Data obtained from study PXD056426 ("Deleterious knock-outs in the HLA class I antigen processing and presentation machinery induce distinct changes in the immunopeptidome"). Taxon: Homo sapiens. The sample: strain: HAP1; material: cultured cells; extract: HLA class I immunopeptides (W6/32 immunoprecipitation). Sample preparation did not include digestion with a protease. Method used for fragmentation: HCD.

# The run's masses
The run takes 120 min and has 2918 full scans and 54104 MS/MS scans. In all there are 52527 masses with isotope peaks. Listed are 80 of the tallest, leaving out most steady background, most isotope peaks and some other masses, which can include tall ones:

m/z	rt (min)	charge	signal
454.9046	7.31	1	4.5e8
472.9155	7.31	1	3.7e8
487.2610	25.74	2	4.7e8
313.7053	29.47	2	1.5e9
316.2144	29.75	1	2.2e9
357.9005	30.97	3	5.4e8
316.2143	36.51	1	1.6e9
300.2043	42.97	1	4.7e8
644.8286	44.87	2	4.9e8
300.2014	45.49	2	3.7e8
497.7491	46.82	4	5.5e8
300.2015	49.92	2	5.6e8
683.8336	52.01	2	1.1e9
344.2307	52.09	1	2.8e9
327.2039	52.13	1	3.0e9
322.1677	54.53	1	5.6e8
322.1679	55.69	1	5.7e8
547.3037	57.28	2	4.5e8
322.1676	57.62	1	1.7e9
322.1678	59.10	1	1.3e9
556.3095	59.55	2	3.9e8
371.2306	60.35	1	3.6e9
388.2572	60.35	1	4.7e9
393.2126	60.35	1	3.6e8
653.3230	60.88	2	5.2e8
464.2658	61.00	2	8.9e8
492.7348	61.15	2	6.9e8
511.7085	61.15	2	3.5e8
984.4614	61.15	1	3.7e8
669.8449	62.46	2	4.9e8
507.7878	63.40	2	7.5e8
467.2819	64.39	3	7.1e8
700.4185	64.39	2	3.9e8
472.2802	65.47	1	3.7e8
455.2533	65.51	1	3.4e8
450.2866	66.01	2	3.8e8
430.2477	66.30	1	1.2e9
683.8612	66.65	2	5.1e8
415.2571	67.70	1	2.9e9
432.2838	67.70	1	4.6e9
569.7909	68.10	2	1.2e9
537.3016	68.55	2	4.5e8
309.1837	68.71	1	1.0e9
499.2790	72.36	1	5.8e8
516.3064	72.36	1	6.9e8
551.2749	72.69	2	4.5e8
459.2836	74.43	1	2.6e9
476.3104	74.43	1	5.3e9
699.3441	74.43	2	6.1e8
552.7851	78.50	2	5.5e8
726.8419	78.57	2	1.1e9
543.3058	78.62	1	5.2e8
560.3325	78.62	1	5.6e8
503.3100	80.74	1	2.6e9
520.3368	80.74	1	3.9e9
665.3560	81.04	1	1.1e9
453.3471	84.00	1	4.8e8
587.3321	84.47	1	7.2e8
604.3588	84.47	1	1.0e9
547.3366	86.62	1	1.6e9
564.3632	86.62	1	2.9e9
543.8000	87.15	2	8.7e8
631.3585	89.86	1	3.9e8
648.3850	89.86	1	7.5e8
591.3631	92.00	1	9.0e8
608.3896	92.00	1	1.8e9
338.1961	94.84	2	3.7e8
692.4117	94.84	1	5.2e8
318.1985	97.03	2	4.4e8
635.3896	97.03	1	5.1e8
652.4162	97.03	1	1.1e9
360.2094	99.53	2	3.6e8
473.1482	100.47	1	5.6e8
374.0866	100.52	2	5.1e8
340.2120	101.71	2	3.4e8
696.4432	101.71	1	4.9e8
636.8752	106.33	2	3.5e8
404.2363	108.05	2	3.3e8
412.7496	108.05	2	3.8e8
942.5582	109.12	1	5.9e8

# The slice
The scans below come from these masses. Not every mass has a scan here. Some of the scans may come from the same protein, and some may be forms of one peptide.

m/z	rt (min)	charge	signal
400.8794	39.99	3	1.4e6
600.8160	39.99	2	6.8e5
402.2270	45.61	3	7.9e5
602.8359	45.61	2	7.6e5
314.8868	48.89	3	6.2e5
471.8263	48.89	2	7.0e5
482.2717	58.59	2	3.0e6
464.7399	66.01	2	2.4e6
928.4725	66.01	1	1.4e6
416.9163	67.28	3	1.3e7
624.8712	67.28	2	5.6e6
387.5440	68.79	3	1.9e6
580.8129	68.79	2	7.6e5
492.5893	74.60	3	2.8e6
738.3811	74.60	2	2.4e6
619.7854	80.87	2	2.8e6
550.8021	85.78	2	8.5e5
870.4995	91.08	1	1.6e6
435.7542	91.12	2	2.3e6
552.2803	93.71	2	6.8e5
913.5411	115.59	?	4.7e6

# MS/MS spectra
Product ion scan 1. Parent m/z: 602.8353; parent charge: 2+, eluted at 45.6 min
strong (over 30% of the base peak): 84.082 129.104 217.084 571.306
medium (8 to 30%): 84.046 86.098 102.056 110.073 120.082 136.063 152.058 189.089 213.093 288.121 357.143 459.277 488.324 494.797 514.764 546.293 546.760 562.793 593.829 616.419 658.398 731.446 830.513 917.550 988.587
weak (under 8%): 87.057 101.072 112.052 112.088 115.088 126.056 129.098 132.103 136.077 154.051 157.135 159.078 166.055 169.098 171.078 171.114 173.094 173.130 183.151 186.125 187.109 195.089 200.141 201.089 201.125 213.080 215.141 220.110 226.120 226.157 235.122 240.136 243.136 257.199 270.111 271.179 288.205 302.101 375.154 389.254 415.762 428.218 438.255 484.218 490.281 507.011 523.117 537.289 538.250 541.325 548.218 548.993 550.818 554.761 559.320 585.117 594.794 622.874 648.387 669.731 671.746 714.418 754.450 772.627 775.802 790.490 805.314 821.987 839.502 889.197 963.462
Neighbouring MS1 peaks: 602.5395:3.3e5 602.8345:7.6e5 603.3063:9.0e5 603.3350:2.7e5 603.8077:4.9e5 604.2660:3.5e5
Matched peaks: immonium K-NH3 (84.082), b2 (217.084), y6 (731.446), a2 (189.089), y9++ (494.797), immonium L/I (86.098), y5 (616.419), y8++ (459.277), y9 (988.587), y8 (917.550), b3 (288.121), immonium E (102.056), b4-H2O (357.143), y7 (830.513), y4 (488.324), immonium E-H2O (84.046), parent-H2O++ (593.829), y3 (389.254), y10++ (559.320), y1 (132.103), b4 (375.154), y7++ (415.762), b3-H2O (270.111), immonium R-NH3 (112.088), y2 (288.205), y2-NH3 (271.179), b10++ (537.289), y6-NH3 (714.418)
Matches:
- SEASVDKVTRL - 0.99

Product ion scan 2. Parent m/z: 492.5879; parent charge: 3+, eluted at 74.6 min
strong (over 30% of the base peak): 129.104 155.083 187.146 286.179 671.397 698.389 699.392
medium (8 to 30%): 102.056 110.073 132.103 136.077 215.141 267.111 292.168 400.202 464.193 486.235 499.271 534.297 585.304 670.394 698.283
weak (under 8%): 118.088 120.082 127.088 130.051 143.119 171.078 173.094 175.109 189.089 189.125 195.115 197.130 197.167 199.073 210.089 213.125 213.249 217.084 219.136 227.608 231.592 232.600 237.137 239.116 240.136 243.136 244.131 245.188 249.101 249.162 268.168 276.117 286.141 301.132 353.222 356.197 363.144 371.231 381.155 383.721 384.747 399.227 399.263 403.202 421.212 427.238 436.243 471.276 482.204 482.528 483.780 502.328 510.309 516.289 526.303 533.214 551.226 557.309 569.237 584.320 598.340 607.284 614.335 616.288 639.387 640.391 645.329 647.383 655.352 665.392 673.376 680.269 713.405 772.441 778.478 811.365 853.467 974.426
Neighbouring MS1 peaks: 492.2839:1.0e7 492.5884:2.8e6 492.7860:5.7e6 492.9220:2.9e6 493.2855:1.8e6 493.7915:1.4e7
Matched peaks: immonium H (110.073), b2 (267.111), y1 (132.103), immonium Y (136.077), b6 (698.283), immonium E (102.056), b4-H2O (464.193), ELYK internal (534.297), y5 (665.392), b4 (482.204), y4 (502.328), b5-H2O (551.226), YKE internal (421.212), b6-H2O (680.269), b3-H2O (363.144), b3 (381.155), KEL internal (371.231), b7 (811.365), a2 (239.116), b8 (974.426), b10++ (616.288), b5 (569.237), y5-H2O (647.383), b4-H2O++ (232.600), b2-H2O (249.101), b5-H2O++ (276.117), KEL-H2O internal (353.222), y2 (245.188), YKE-H2O internal (403.202), b10-H2O++ (607.284), y6 (778.478)
Matches:
- HENTSELYKELL - 0.99

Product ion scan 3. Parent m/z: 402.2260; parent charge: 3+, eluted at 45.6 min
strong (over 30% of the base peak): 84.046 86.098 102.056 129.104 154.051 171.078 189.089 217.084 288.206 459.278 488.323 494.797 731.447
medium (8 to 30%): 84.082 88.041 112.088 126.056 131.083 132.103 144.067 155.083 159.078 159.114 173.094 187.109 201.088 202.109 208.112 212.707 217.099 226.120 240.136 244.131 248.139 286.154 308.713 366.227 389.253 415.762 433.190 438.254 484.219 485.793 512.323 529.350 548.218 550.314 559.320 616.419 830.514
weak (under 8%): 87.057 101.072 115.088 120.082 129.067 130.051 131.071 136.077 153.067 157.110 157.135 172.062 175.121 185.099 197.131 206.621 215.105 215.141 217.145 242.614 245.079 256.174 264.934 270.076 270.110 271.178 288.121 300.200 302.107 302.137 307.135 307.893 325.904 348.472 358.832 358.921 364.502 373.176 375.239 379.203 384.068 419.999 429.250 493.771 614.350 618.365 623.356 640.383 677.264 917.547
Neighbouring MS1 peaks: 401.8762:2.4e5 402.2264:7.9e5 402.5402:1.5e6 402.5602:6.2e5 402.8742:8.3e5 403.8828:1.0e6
The same neutral mass as scan 1, in a different charge state and at about the same time. The peaks in common include that scan's y5, y6, y7, y7++, y8, y8++, y9++ and y10++.
Matched peaks: a2 (189.089), immonium L/I (86.098), y9++ (494.797), b2 (217.084), y6 (731.447), immonium E (102.056), y4 (488.323), immonium E-H2O (84.046), y2 (288.206), y8++ (459.278), immonium K-NH3 (84.082), y5 (616.419), y3 (389.253), SV-CO internal (159.114), y6++ (366.227), AS internal (159.078), y7++ (415.762), y10-H2O++ (550.314), y1 (132.103), EA-CO internal (173.094), y5++ (308.713), y9-H2O++ (485.793), SV internal (187.109), DK internal (244.131), AS-CO internal (131.083), y10++ (559.320), immonium D (88.041), EA internal (201.088), y7 (830.514), immonium R-NH3 (112.088), b3 (288.121), y2-NH3 (271.178), b3-H2O (270.110), SVD internal (302.137), y5-NH3++ (300.200), VD internal (215.105), ASVD internal (373.176), y8 (917.547)
Matches:
- SEASVDKVTRL - 0.99

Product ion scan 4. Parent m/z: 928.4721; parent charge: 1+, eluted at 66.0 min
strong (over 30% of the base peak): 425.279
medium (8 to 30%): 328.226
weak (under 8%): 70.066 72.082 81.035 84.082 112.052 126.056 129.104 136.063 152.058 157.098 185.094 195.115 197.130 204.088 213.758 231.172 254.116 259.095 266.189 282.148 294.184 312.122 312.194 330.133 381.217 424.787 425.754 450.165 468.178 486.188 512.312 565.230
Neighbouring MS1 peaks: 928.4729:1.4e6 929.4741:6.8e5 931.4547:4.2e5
Matched peaks: y4 (425.279), y3 (328.226), PPV internal (294.184), immonium P (70.066), y5 (512.312), PV internal (197.130), SP internal (185.094), immonium V (72.082), SPPV internal (381.217), PP internal (195.115), b5-H2O (486.188), b2 (259.095), b3 (330.133), SP-CO internal (157.098), SPP internal (282.148), y2 (231.172)
Matches:
- EEASSPPVL - 0.99

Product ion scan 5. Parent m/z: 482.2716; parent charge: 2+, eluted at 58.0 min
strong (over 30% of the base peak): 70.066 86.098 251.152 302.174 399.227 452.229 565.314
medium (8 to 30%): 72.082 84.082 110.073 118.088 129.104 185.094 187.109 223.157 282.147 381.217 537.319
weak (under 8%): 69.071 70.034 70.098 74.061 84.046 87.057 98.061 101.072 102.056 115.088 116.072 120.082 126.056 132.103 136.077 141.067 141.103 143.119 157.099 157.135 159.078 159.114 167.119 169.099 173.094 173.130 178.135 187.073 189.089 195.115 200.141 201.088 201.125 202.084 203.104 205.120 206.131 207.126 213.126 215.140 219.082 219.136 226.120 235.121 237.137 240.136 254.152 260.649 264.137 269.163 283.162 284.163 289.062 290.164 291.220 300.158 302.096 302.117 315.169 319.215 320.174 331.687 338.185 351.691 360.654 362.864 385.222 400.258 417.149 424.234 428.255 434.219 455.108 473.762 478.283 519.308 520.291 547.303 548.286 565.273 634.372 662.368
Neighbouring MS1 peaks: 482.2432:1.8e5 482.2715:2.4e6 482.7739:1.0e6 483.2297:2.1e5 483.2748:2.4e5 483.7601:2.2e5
Matched peaks: immonium P (70.066), y4 (399.227), b5 (565.314), y3 (302.174), immonium L/I (86.098), b2 (251.152), b4 (452.229), immonium H (110.073), immonium V (72.082), a5 (537.319), a2 (223.157), y4-H2O (381.217), PS internal (185.094), y2-H2O (187.109), PPS internal (282.147), y1 (118.088), y2 (205.120), PP internal (195.115), b4-H2O (434.219), y3-H2O (284.163), b5-NH3 (548.286), b6++ (331.687), b5-H2O (547.303), PS-CO internal (157.099), b3 (338.185), LS-CO internal (173.130), PPS-H2O internal (264.137), b6 (662.368), LSN internal (315.169), immonium N (87.057), a4 (424.234), PP-CO internal (167.119), LS internal (201.125), a6 (634.372), LSNI internal (428.255), b3-H2O (320.174), SN internal (202.084), parent-NH3++ (473.762), b5++ (283.162)
Matches:
- HLSNIPPSV - 0.99

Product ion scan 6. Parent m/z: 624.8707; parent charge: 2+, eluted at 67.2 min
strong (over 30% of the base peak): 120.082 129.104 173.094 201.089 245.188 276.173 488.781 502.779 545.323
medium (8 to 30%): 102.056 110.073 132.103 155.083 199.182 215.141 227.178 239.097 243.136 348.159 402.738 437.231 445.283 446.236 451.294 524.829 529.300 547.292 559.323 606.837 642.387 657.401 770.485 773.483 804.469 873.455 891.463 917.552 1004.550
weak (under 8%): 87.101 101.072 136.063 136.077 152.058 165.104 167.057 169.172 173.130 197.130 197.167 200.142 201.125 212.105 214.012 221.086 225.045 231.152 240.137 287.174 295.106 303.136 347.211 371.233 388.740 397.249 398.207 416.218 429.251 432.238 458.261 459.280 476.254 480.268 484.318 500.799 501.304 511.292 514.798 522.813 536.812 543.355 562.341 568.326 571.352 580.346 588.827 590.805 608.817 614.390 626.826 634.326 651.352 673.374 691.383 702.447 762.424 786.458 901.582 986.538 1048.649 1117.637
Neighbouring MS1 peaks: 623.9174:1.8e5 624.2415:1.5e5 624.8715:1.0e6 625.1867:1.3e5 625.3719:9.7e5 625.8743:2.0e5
Matched peaks: b2 (201.089), a2 (173.094), immonium F (120.082), y2 (245.188), FK internal (276.173), b9++ (502.779), b9 (1004.550), y1 (132.103), b8++ (446.236), y7 (773.483), y9++ (524.829), b8-H2O++ (437.231), b8 (891.463), immonium E (102.056), b8-H2O (873.455), b5 (547.292), y2-H2O (227.178), b3 (348.159), b10++ (559.323), EI internal (243.136), EI-CO internal (215.141), y8++ (451.294), y8 (901.582), b7 (762.424), b6 (634.326), y6 (702.447), SKEI internal (458.261), y9 (1048.649), b4 (476.254), ASKE internal (416.218), KEI internal (371.233), b9-H2O (986.538), KEIL internal (484.318), KAS internal (287.174), y10-H2O++ (580.346), FKA internal (347.211), KA internal (200.142), b10 (1117.637)
Matches:
- AEFKASKEILL - 0.99

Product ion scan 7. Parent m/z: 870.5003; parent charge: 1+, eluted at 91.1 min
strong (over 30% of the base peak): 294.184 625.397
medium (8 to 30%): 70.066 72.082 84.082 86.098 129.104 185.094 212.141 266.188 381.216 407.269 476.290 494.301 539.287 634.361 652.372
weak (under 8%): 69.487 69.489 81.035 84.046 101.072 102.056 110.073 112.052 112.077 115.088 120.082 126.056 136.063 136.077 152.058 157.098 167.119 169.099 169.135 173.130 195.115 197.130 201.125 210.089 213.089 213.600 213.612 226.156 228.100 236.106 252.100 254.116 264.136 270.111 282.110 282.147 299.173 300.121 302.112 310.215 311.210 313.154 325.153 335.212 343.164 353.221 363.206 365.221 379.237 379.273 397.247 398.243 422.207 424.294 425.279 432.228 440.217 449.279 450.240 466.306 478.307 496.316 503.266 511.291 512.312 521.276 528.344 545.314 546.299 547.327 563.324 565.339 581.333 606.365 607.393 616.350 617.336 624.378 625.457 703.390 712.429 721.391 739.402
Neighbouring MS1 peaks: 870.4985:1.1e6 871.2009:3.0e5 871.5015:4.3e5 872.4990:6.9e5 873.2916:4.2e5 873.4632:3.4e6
Matched peaks: y6 (625.397), PPV internal (294.184), PPVL internal (407.269), immonium P (70.066), PPVLS internal (494.301), SPPV internal (381.216), immonium V (72.082), b7 (652.372), b6 (539.287), b7-H2O (634.361), immonium L/I (86.098), b6-H2O (521.276), SPP internal (282.147), y5 (528.344), PVL internal (310.215), SPP-H2O internal (264.136), a7 (624.378), b4-H2O (325.153), a6 (511.291), b5 (440.217), b4 (343.164), b8-H2O (721.391), y7 (712.429), b8 (739.402), PVLS internal (397.247), b5-H2O (422.207), y2-H2O (201.125)
Matches:
- ASSPPVLSL - 0.99

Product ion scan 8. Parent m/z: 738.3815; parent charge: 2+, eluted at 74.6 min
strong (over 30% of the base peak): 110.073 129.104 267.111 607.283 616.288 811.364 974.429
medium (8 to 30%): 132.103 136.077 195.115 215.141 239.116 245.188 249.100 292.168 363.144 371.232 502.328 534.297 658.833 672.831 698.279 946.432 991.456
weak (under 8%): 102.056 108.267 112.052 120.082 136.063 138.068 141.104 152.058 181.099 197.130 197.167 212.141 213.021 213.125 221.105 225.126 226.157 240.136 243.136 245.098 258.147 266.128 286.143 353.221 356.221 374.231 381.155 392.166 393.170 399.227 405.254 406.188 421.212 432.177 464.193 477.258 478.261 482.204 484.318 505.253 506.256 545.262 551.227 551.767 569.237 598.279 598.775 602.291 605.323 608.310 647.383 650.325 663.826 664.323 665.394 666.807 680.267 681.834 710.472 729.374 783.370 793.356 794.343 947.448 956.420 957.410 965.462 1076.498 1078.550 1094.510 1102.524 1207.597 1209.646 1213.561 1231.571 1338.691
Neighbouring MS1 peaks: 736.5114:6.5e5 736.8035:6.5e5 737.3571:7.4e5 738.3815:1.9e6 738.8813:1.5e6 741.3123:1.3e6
Same neutral mass as scan 2, at another charge and at about the same time. Shared peaks include scan 2's b6, b7, b8, b10++, y1, y2, y4 and y5.
Matched peaks: b10++ (616.288), immonium H (110.073), b8 (974.429), b2 (267.111), b7 (811.364), b10-H2O++ (607.283), b11++ (672.831), immonium Y (136.077), b6 (698.279), YK internal (292.168), y4 (502.328), a2 (239.116), y1 (132.103), b2-H2O (249.100), EL-CO internal (215.141), KEL internal (371.232), b3-H2O (363.144), y2 (245.188), a8 (946.432), ELYK internal (534.297), EL internal (243.136), y10 (1209.646), KE-H2O internal (240.136), b8-H2O (956.420), a7 (783.370), b6-H2O (680.267), b9 (1102.524), b7-H2O (793.356), y5 (665.394), immonium E (102.056), a8 13C (947.448), b8-NH3 (957.410), b3 (381.155), parent-H2O++ (729.374), b4 (482.204), YKE internal (421.212), KE internal (258.147), b10-H2O (1213.561), KEL-H2O internal (353.221), y11 (1338.691), b4-H2O (464.193), b7-NH3 (794.343), y5-H2O (647.383), EL-H2O internal (225.126), y3-H2O (356.221), b5 (569.237), b11-NH3++ (664.323), b5-H2O (551.227), b11-H2O++ (663.826), y3 (374.231), y10++ (605.323), LYK internal (405.254), b9++ (551.767), ENTS internal (432.177), b10 (1231.571), y4-H2O (484.318), b7++ (406.188)
Matches:
- HENTSELYKELL - 0.99

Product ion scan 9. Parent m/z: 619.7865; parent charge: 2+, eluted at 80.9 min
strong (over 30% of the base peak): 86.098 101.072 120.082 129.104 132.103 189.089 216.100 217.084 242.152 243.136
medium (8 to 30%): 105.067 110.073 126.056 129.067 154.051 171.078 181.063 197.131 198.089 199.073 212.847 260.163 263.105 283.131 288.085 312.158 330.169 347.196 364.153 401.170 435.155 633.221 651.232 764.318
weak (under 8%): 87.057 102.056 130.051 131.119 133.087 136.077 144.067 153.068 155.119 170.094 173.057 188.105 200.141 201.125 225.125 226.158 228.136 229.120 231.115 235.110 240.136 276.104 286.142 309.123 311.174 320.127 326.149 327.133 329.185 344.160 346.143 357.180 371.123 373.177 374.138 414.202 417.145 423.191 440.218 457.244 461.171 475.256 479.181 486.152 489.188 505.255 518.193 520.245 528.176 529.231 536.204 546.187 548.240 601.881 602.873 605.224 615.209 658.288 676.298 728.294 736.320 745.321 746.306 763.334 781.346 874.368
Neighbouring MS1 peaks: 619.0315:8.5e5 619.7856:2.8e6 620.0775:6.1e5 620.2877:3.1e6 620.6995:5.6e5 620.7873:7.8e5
Matched peaks: b2 (217.084), immonium L/I (86.098), a2 (189.089), QS internal (216.100), immonium F (120.082), immonium Q (101.072), y2-H2O (242.152), y1 (132.103), y2-NH3 (243.136), FDGD internal (435.155), y3-NH3 (330.169), b6 (651.232), DGD internal (288.085), y2 (260.163), QS-H2O internal (198.089), FD internal (263.105), b2-H2O (199.073), y3 (347.196), b6-H2O (633.221), b7 (764.318), DGDL internal (401.170), b3 (364.153), y4-H2O (457.244), b4 (479.181), immonium E (102.056), GDL internal (286.142), b7-H2O (746.306), y3-H2O (329.185), FDG internal (320.127), QSQ-H2O internal (326.149), FD-CO internal (235.110), b4-H2O (461.171), y4 (475.256), DL-CO internal (201.125), b8-H2O (874.368), a7 (736.320), GDLQ internal (414.202), QSQ internal (344.160), b3-H2O (346.143), DG internal (173.057), DLQ internal (357.180), DL internal (229.120), b5-H2O (518.193), QS-CO internal (188.105), b5 (536.204)
Matches:
- SEFDGDLQSQL - 0.99

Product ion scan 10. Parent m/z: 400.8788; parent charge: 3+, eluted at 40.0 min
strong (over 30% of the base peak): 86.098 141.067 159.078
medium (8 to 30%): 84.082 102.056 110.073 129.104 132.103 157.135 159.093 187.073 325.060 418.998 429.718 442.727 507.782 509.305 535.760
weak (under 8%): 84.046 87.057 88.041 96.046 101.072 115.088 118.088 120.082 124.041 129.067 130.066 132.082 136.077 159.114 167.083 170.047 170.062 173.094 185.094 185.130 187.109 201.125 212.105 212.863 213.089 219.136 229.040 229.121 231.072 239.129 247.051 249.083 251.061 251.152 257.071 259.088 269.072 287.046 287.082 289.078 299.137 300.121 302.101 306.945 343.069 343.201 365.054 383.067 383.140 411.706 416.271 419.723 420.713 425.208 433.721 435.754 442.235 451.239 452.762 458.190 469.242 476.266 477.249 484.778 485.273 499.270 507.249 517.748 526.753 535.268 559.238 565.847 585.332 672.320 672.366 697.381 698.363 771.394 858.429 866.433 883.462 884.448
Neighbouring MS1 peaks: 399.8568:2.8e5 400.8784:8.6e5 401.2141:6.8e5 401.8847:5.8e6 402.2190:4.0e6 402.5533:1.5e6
Matched peaks: immonium L/I (86.098), a2 (159.078), immonium W (159.093), y1 (132.103), b2 (187.073), y8++ (507.782), immonium K-NH3 (84.082), immonium E (102.056), b7++ (429.718), immonium E-H2O (84.046), b9++ (535.268), PN internal (212.105), y8-NH3++ (499.270), b9-NH3++ (526.753), b6 (771.394), b7 (858.429), immonium N (87.057), SP internal (185.094), y3 (343.201), WNRK internal (585.332), b7-H2O++ (420.713), y2-NH3 (229.121), b8-H2O++ (469.242), SP-H2O internal (167.083), SPN internal (299.137)
Matches:
- GEWNRKSPNL - 0.90

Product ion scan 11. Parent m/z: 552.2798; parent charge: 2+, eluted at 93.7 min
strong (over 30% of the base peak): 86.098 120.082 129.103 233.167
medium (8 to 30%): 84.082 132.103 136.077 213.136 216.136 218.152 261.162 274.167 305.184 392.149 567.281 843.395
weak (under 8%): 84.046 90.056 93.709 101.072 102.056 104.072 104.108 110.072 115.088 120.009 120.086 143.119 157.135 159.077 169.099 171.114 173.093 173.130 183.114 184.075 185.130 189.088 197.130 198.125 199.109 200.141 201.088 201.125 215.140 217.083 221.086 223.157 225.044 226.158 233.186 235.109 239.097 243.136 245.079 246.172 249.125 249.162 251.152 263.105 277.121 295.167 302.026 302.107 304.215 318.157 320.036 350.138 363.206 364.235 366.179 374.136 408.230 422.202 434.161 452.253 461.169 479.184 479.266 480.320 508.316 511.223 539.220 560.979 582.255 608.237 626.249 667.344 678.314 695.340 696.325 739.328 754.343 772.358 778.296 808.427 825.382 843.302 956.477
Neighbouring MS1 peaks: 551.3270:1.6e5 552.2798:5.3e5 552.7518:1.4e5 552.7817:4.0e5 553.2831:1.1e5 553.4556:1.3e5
Matched peaks: immonium F (120.082), a2 (233.167), immonium L/I (86.098), y7 (843.395), b2 (261.162), immonium K-NH3 (84.082), FED internal (392.149), SK internal (216.136), y2 (218.152), y3 (305.184), y5 (567.281), y6 (696.325), FE internal (277.121), FE-CO internal (249.125), y4 (452.253), immonium E-H2O (84.046), FS internal (235.109), y8 (956.477), immonium E (102.056), y6-H2O (678.314), y2-NH3 (201.125), ED-CO internal (217.083), DFS internal (350.138), SK-H2O internal (198.125), FSK internal (363.206), y7++ (422.202), y7-H2O (825.382), EDFS internal (479.184), ED internal (245.079), FEDF internal (539.220), FED-H2O internal (374.136), b3 (408.230), DF internal (263.105), y1 (90.056), y2-H2O (200.141)
Matches:
- FLFEDFSKA - 0.99

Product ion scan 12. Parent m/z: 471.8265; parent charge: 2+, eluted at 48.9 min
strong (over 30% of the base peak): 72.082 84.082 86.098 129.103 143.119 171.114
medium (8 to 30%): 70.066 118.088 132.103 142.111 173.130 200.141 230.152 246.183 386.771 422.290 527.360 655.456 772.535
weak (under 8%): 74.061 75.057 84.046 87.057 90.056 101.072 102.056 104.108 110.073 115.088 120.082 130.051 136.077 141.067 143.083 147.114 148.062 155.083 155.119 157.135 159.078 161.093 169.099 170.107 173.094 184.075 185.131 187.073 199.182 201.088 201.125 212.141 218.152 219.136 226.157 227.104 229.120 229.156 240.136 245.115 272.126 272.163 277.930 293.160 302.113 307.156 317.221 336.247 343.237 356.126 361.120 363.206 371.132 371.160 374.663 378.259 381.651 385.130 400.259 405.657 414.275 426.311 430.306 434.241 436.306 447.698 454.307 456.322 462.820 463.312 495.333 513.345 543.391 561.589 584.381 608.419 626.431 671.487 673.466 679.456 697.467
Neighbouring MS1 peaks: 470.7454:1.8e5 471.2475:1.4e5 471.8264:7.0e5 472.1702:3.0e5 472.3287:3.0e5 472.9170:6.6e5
Matched peaks: a2 (143.119), immonium V (72.082), immonium L/I (86.098), b2 (171.114), immonium K-NH3 (84.082), TK internal (230.152), y2 (246.183), AK internal (200.141), y1 (118.088), y7 (772.535), y7++ (386.771), VT-CO internal (173.130), IA-CO internal (157.135), y5 (543.391), VT internal (201.125), y4 (430.306), y3 (317.221), b6 (626.431), b7 (697.467), b5 (513.345), TKI internal (343.237), y6 (671.487), IA internal (185.131), TKII internal (456.322), immonium T (74.061), b5-H2O (495.333), b3 (272.163), KIIA internal (426.311), parent-H2O++ (462.820), y8++ (436.306), b7-H2O (679.456), TK-H2O internal (212.141), y2-NH3 (229.156), b4 (400.259), y7-NH3++ (378.259), y6++ (336.247), parent-NH3++ (463.312), b6-H2O (608.419)
Matches:
- AVTKIIAKV - 0.99

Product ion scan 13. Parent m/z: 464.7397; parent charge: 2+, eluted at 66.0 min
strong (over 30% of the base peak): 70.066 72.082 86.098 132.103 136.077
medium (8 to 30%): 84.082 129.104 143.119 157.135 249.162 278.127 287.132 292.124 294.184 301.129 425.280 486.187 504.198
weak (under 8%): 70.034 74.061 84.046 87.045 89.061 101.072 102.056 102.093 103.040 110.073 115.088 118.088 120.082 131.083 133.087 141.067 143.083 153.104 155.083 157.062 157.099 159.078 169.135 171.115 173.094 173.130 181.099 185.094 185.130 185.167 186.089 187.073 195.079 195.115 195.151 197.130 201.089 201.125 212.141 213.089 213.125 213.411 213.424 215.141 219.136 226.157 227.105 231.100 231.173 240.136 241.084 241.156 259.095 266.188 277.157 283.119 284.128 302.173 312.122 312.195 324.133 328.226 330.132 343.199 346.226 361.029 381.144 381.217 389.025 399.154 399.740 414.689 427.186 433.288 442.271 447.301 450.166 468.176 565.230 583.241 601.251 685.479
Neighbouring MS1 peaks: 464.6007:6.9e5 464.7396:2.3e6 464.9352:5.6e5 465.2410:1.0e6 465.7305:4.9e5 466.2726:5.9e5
Same neutral mass as scan 4, in a different charge state and at about the same time. The peaks in common include that scan's b2, b3, y2, y3 and y4.
Matched peaks: immonium P (70.066), immonium L/I (86.098), y1 (132.103), immonium V (72.082), PPV internal (294.184), b5-H2O (486.187), b5 (504.198), y4 (425.280), b3-H2O (312.122), y2 (231.173), b6 (601.251), b6-H2O (583.241), PV-CO internal (169.135), a1 (102.056), PV internal (197.130), b2-H2O (241.084), immonium E-H2O (84.046), AS internal (159.078), y3 (328.226), SP internal (185.094), EA-CO internal (173.094), AS-H2O internal (141.067), b2 (259.095), EA internal (201.089), PP internal (195.115), a2 (231.100), b4-H2O (399.154), SPPV internal (381.217), AS-CO internal (131.083), b3 (330.132), SP-CO internal (157.099)
Matches:
- EEASSPPVL - 0.99

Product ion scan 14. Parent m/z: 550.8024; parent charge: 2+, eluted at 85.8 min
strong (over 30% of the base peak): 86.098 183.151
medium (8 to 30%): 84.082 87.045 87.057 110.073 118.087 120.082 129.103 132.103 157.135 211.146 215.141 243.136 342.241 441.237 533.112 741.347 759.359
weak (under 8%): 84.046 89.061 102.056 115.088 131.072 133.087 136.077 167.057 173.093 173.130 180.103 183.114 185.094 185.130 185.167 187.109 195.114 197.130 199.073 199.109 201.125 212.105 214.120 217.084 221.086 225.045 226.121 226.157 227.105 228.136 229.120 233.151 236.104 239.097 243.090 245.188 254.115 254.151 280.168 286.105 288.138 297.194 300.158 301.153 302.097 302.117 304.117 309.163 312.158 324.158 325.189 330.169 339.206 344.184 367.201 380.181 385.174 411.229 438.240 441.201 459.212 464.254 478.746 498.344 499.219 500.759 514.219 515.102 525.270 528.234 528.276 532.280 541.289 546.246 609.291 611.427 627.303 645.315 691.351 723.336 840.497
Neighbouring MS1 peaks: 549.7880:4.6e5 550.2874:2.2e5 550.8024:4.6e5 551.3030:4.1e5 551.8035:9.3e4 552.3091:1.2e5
Matched peaks: immonium L/I (86.098), b2 (243.136), a2 (215.141), y1 (132.103), b7 (759.359), b7-H2O (741.347), immonium N (87.057), y3 (342.241), immonium E (102.056), immonium E-H2O (84.046), b6 (645.315), b5 (546.246), NPI internal (325.189), b6-H2O (627.303), b5-H2O (528.234), SVN internal (301.153), y2 (245.188), b3 (330.169), b4 (459.212), SES internal (304.117), b4-H2O (441.201), SES-H2O internal (286.105), b3-H2O (312.158)
Matches:
- LESESVNPIL - 0.99

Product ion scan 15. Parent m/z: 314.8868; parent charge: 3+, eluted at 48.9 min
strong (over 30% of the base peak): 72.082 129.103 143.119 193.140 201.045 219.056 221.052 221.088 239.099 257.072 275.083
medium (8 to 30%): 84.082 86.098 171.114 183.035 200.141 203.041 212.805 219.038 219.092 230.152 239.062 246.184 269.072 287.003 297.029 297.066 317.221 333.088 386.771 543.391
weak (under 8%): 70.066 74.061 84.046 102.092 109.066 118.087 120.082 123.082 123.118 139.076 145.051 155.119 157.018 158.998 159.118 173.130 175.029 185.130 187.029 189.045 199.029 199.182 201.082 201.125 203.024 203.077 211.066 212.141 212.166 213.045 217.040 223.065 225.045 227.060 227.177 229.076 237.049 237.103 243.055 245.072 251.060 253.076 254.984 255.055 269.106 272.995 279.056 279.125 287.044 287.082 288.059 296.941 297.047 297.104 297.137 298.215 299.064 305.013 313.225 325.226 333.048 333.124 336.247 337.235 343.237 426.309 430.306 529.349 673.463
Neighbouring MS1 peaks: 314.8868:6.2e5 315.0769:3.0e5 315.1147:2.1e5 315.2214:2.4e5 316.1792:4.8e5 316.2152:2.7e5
Same neutral mass as scan 12, in a different charge state and at about the same time. Recurring here: that scan's b2, y1, y2, y3, y4, y5, y6++ and y7++.
Matched peaks: immonium V (72.082), a2 (143.119), immonium L/I (86.098), immonium K-NH3 (84.082), y2 (246.184), b2 (171.114), y3 (317.221), y7++ (386.771), y5 (543.391), y4 (430.306), y1 (118.087), immonium T (74.061), y6++ (336.247)
Matches:
- AVTKIIAKV - 0.80
- KTVALIKAV - 0.20
The fragments do not clearly separate these candidates.

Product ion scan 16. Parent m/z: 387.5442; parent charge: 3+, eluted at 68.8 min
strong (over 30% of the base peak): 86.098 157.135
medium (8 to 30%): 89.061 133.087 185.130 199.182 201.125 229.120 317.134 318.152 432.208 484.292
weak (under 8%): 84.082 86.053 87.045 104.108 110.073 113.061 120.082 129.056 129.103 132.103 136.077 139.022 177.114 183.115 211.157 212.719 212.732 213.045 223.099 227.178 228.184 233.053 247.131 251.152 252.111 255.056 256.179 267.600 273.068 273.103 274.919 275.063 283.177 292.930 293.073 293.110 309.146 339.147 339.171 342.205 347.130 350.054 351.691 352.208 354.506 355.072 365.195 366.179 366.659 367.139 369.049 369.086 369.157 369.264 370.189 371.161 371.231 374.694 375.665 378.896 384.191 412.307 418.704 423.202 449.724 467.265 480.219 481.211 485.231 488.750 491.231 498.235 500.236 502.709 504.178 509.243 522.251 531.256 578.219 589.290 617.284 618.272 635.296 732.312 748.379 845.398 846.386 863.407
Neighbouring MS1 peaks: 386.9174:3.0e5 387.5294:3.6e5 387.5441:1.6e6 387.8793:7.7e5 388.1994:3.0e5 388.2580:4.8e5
Matched peaks: immonium L/I (86.098), a2 (157.135), LI-CO internal (199.182), y2-H2O (229.120), y5++ (318.152), y7++ (432.208), b2 (185.130), y7 (863.407), y8++ (488.750), y6++ (374.694), immonium H (110.073), HN internal (252.111), y5 (635.296), y4 (498.235), y7-H2O++ (423.202), y5-H2O (617.284), y1 (132.103), y5-H2O++ (309.146), y2 (247.131), y6 (748.379), y3 (384.191), y3-H2O (366.179), LID internal (342.205), y4-H2O (480.219), LH internal (251.152), LI internal (227.178), y5-NH3 (618.272), y7-NH3 (846.386), y4-NH3 (481.211), NHD internal (367.139), y7-H2O (845.398), LHN internal (365.195)
Matches:
- ALIDLHNHDL - 0.99

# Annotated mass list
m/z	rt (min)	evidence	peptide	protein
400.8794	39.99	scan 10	GEWNRKSPNL	PSMD8
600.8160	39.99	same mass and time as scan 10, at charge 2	GEWNRKSPNL	PSMD8
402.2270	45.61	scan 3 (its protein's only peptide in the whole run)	SEASVDKVTRL	ALDH18A1 (rests on one peptide)
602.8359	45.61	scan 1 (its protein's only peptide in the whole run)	SEASVDKVTRL	ALDH18A1 (rests on one peptide)
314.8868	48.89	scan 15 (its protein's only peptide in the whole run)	AVTKIIAKV (uncertain)	ALDH7A1, if the peptide is right (rests on one peptide)
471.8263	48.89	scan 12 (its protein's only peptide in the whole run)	AVTKIIAKV	ALDH7A1 (rests on one peptide)
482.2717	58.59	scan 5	HLSNIPPSV	PTBP1 (or a close relative)
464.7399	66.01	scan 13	EEASSPPVL	ASPM
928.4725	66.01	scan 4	EEASSPPVL	ASPM
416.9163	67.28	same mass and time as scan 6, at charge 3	AEFKASKEILL	ASPM
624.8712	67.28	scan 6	AEFKASKEILL	ASPM
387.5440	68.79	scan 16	ALIDLHNHDL	PTBP1
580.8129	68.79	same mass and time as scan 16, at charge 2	ALIDLHNHDL	PTBP1
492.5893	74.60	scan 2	HENTSELYKELL	ASPM
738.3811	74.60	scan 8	HENTSELYKELL	ASPM
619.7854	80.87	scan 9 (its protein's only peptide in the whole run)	SEFDGDLQSQL	MYCBP2 (rests on one peptide)
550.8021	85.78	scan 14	LESESVNPIL	ASPM
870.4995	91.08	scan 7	ASSPPVLSL	ASPM
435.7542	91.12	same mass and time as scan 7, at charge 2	ASSPPVLSL	ASPM
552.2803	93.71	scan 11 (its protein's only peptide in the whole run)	FLFEDFSKA	TMEM97 (rests on one peptide)
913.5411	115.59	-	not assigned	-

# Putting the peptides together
- Scans 2, 4, 6, 7, 8, 13 and 14: 5 peptides of Abnormal spindle-like microcephaly-associated protein (ASPM, Q8IZT6). These scans cover residues 31-41, 382-391, 917-927 and 1199-1210 of its 3477 residues.
- Scans 5 and 16: 2 peptides of Polypyrimidine tract-binding protein 1 (PTBP1, P26599). These scans cover residues 483-491 and 533-542 of its 557 residues. 1 of the peptides could also come from a close relative.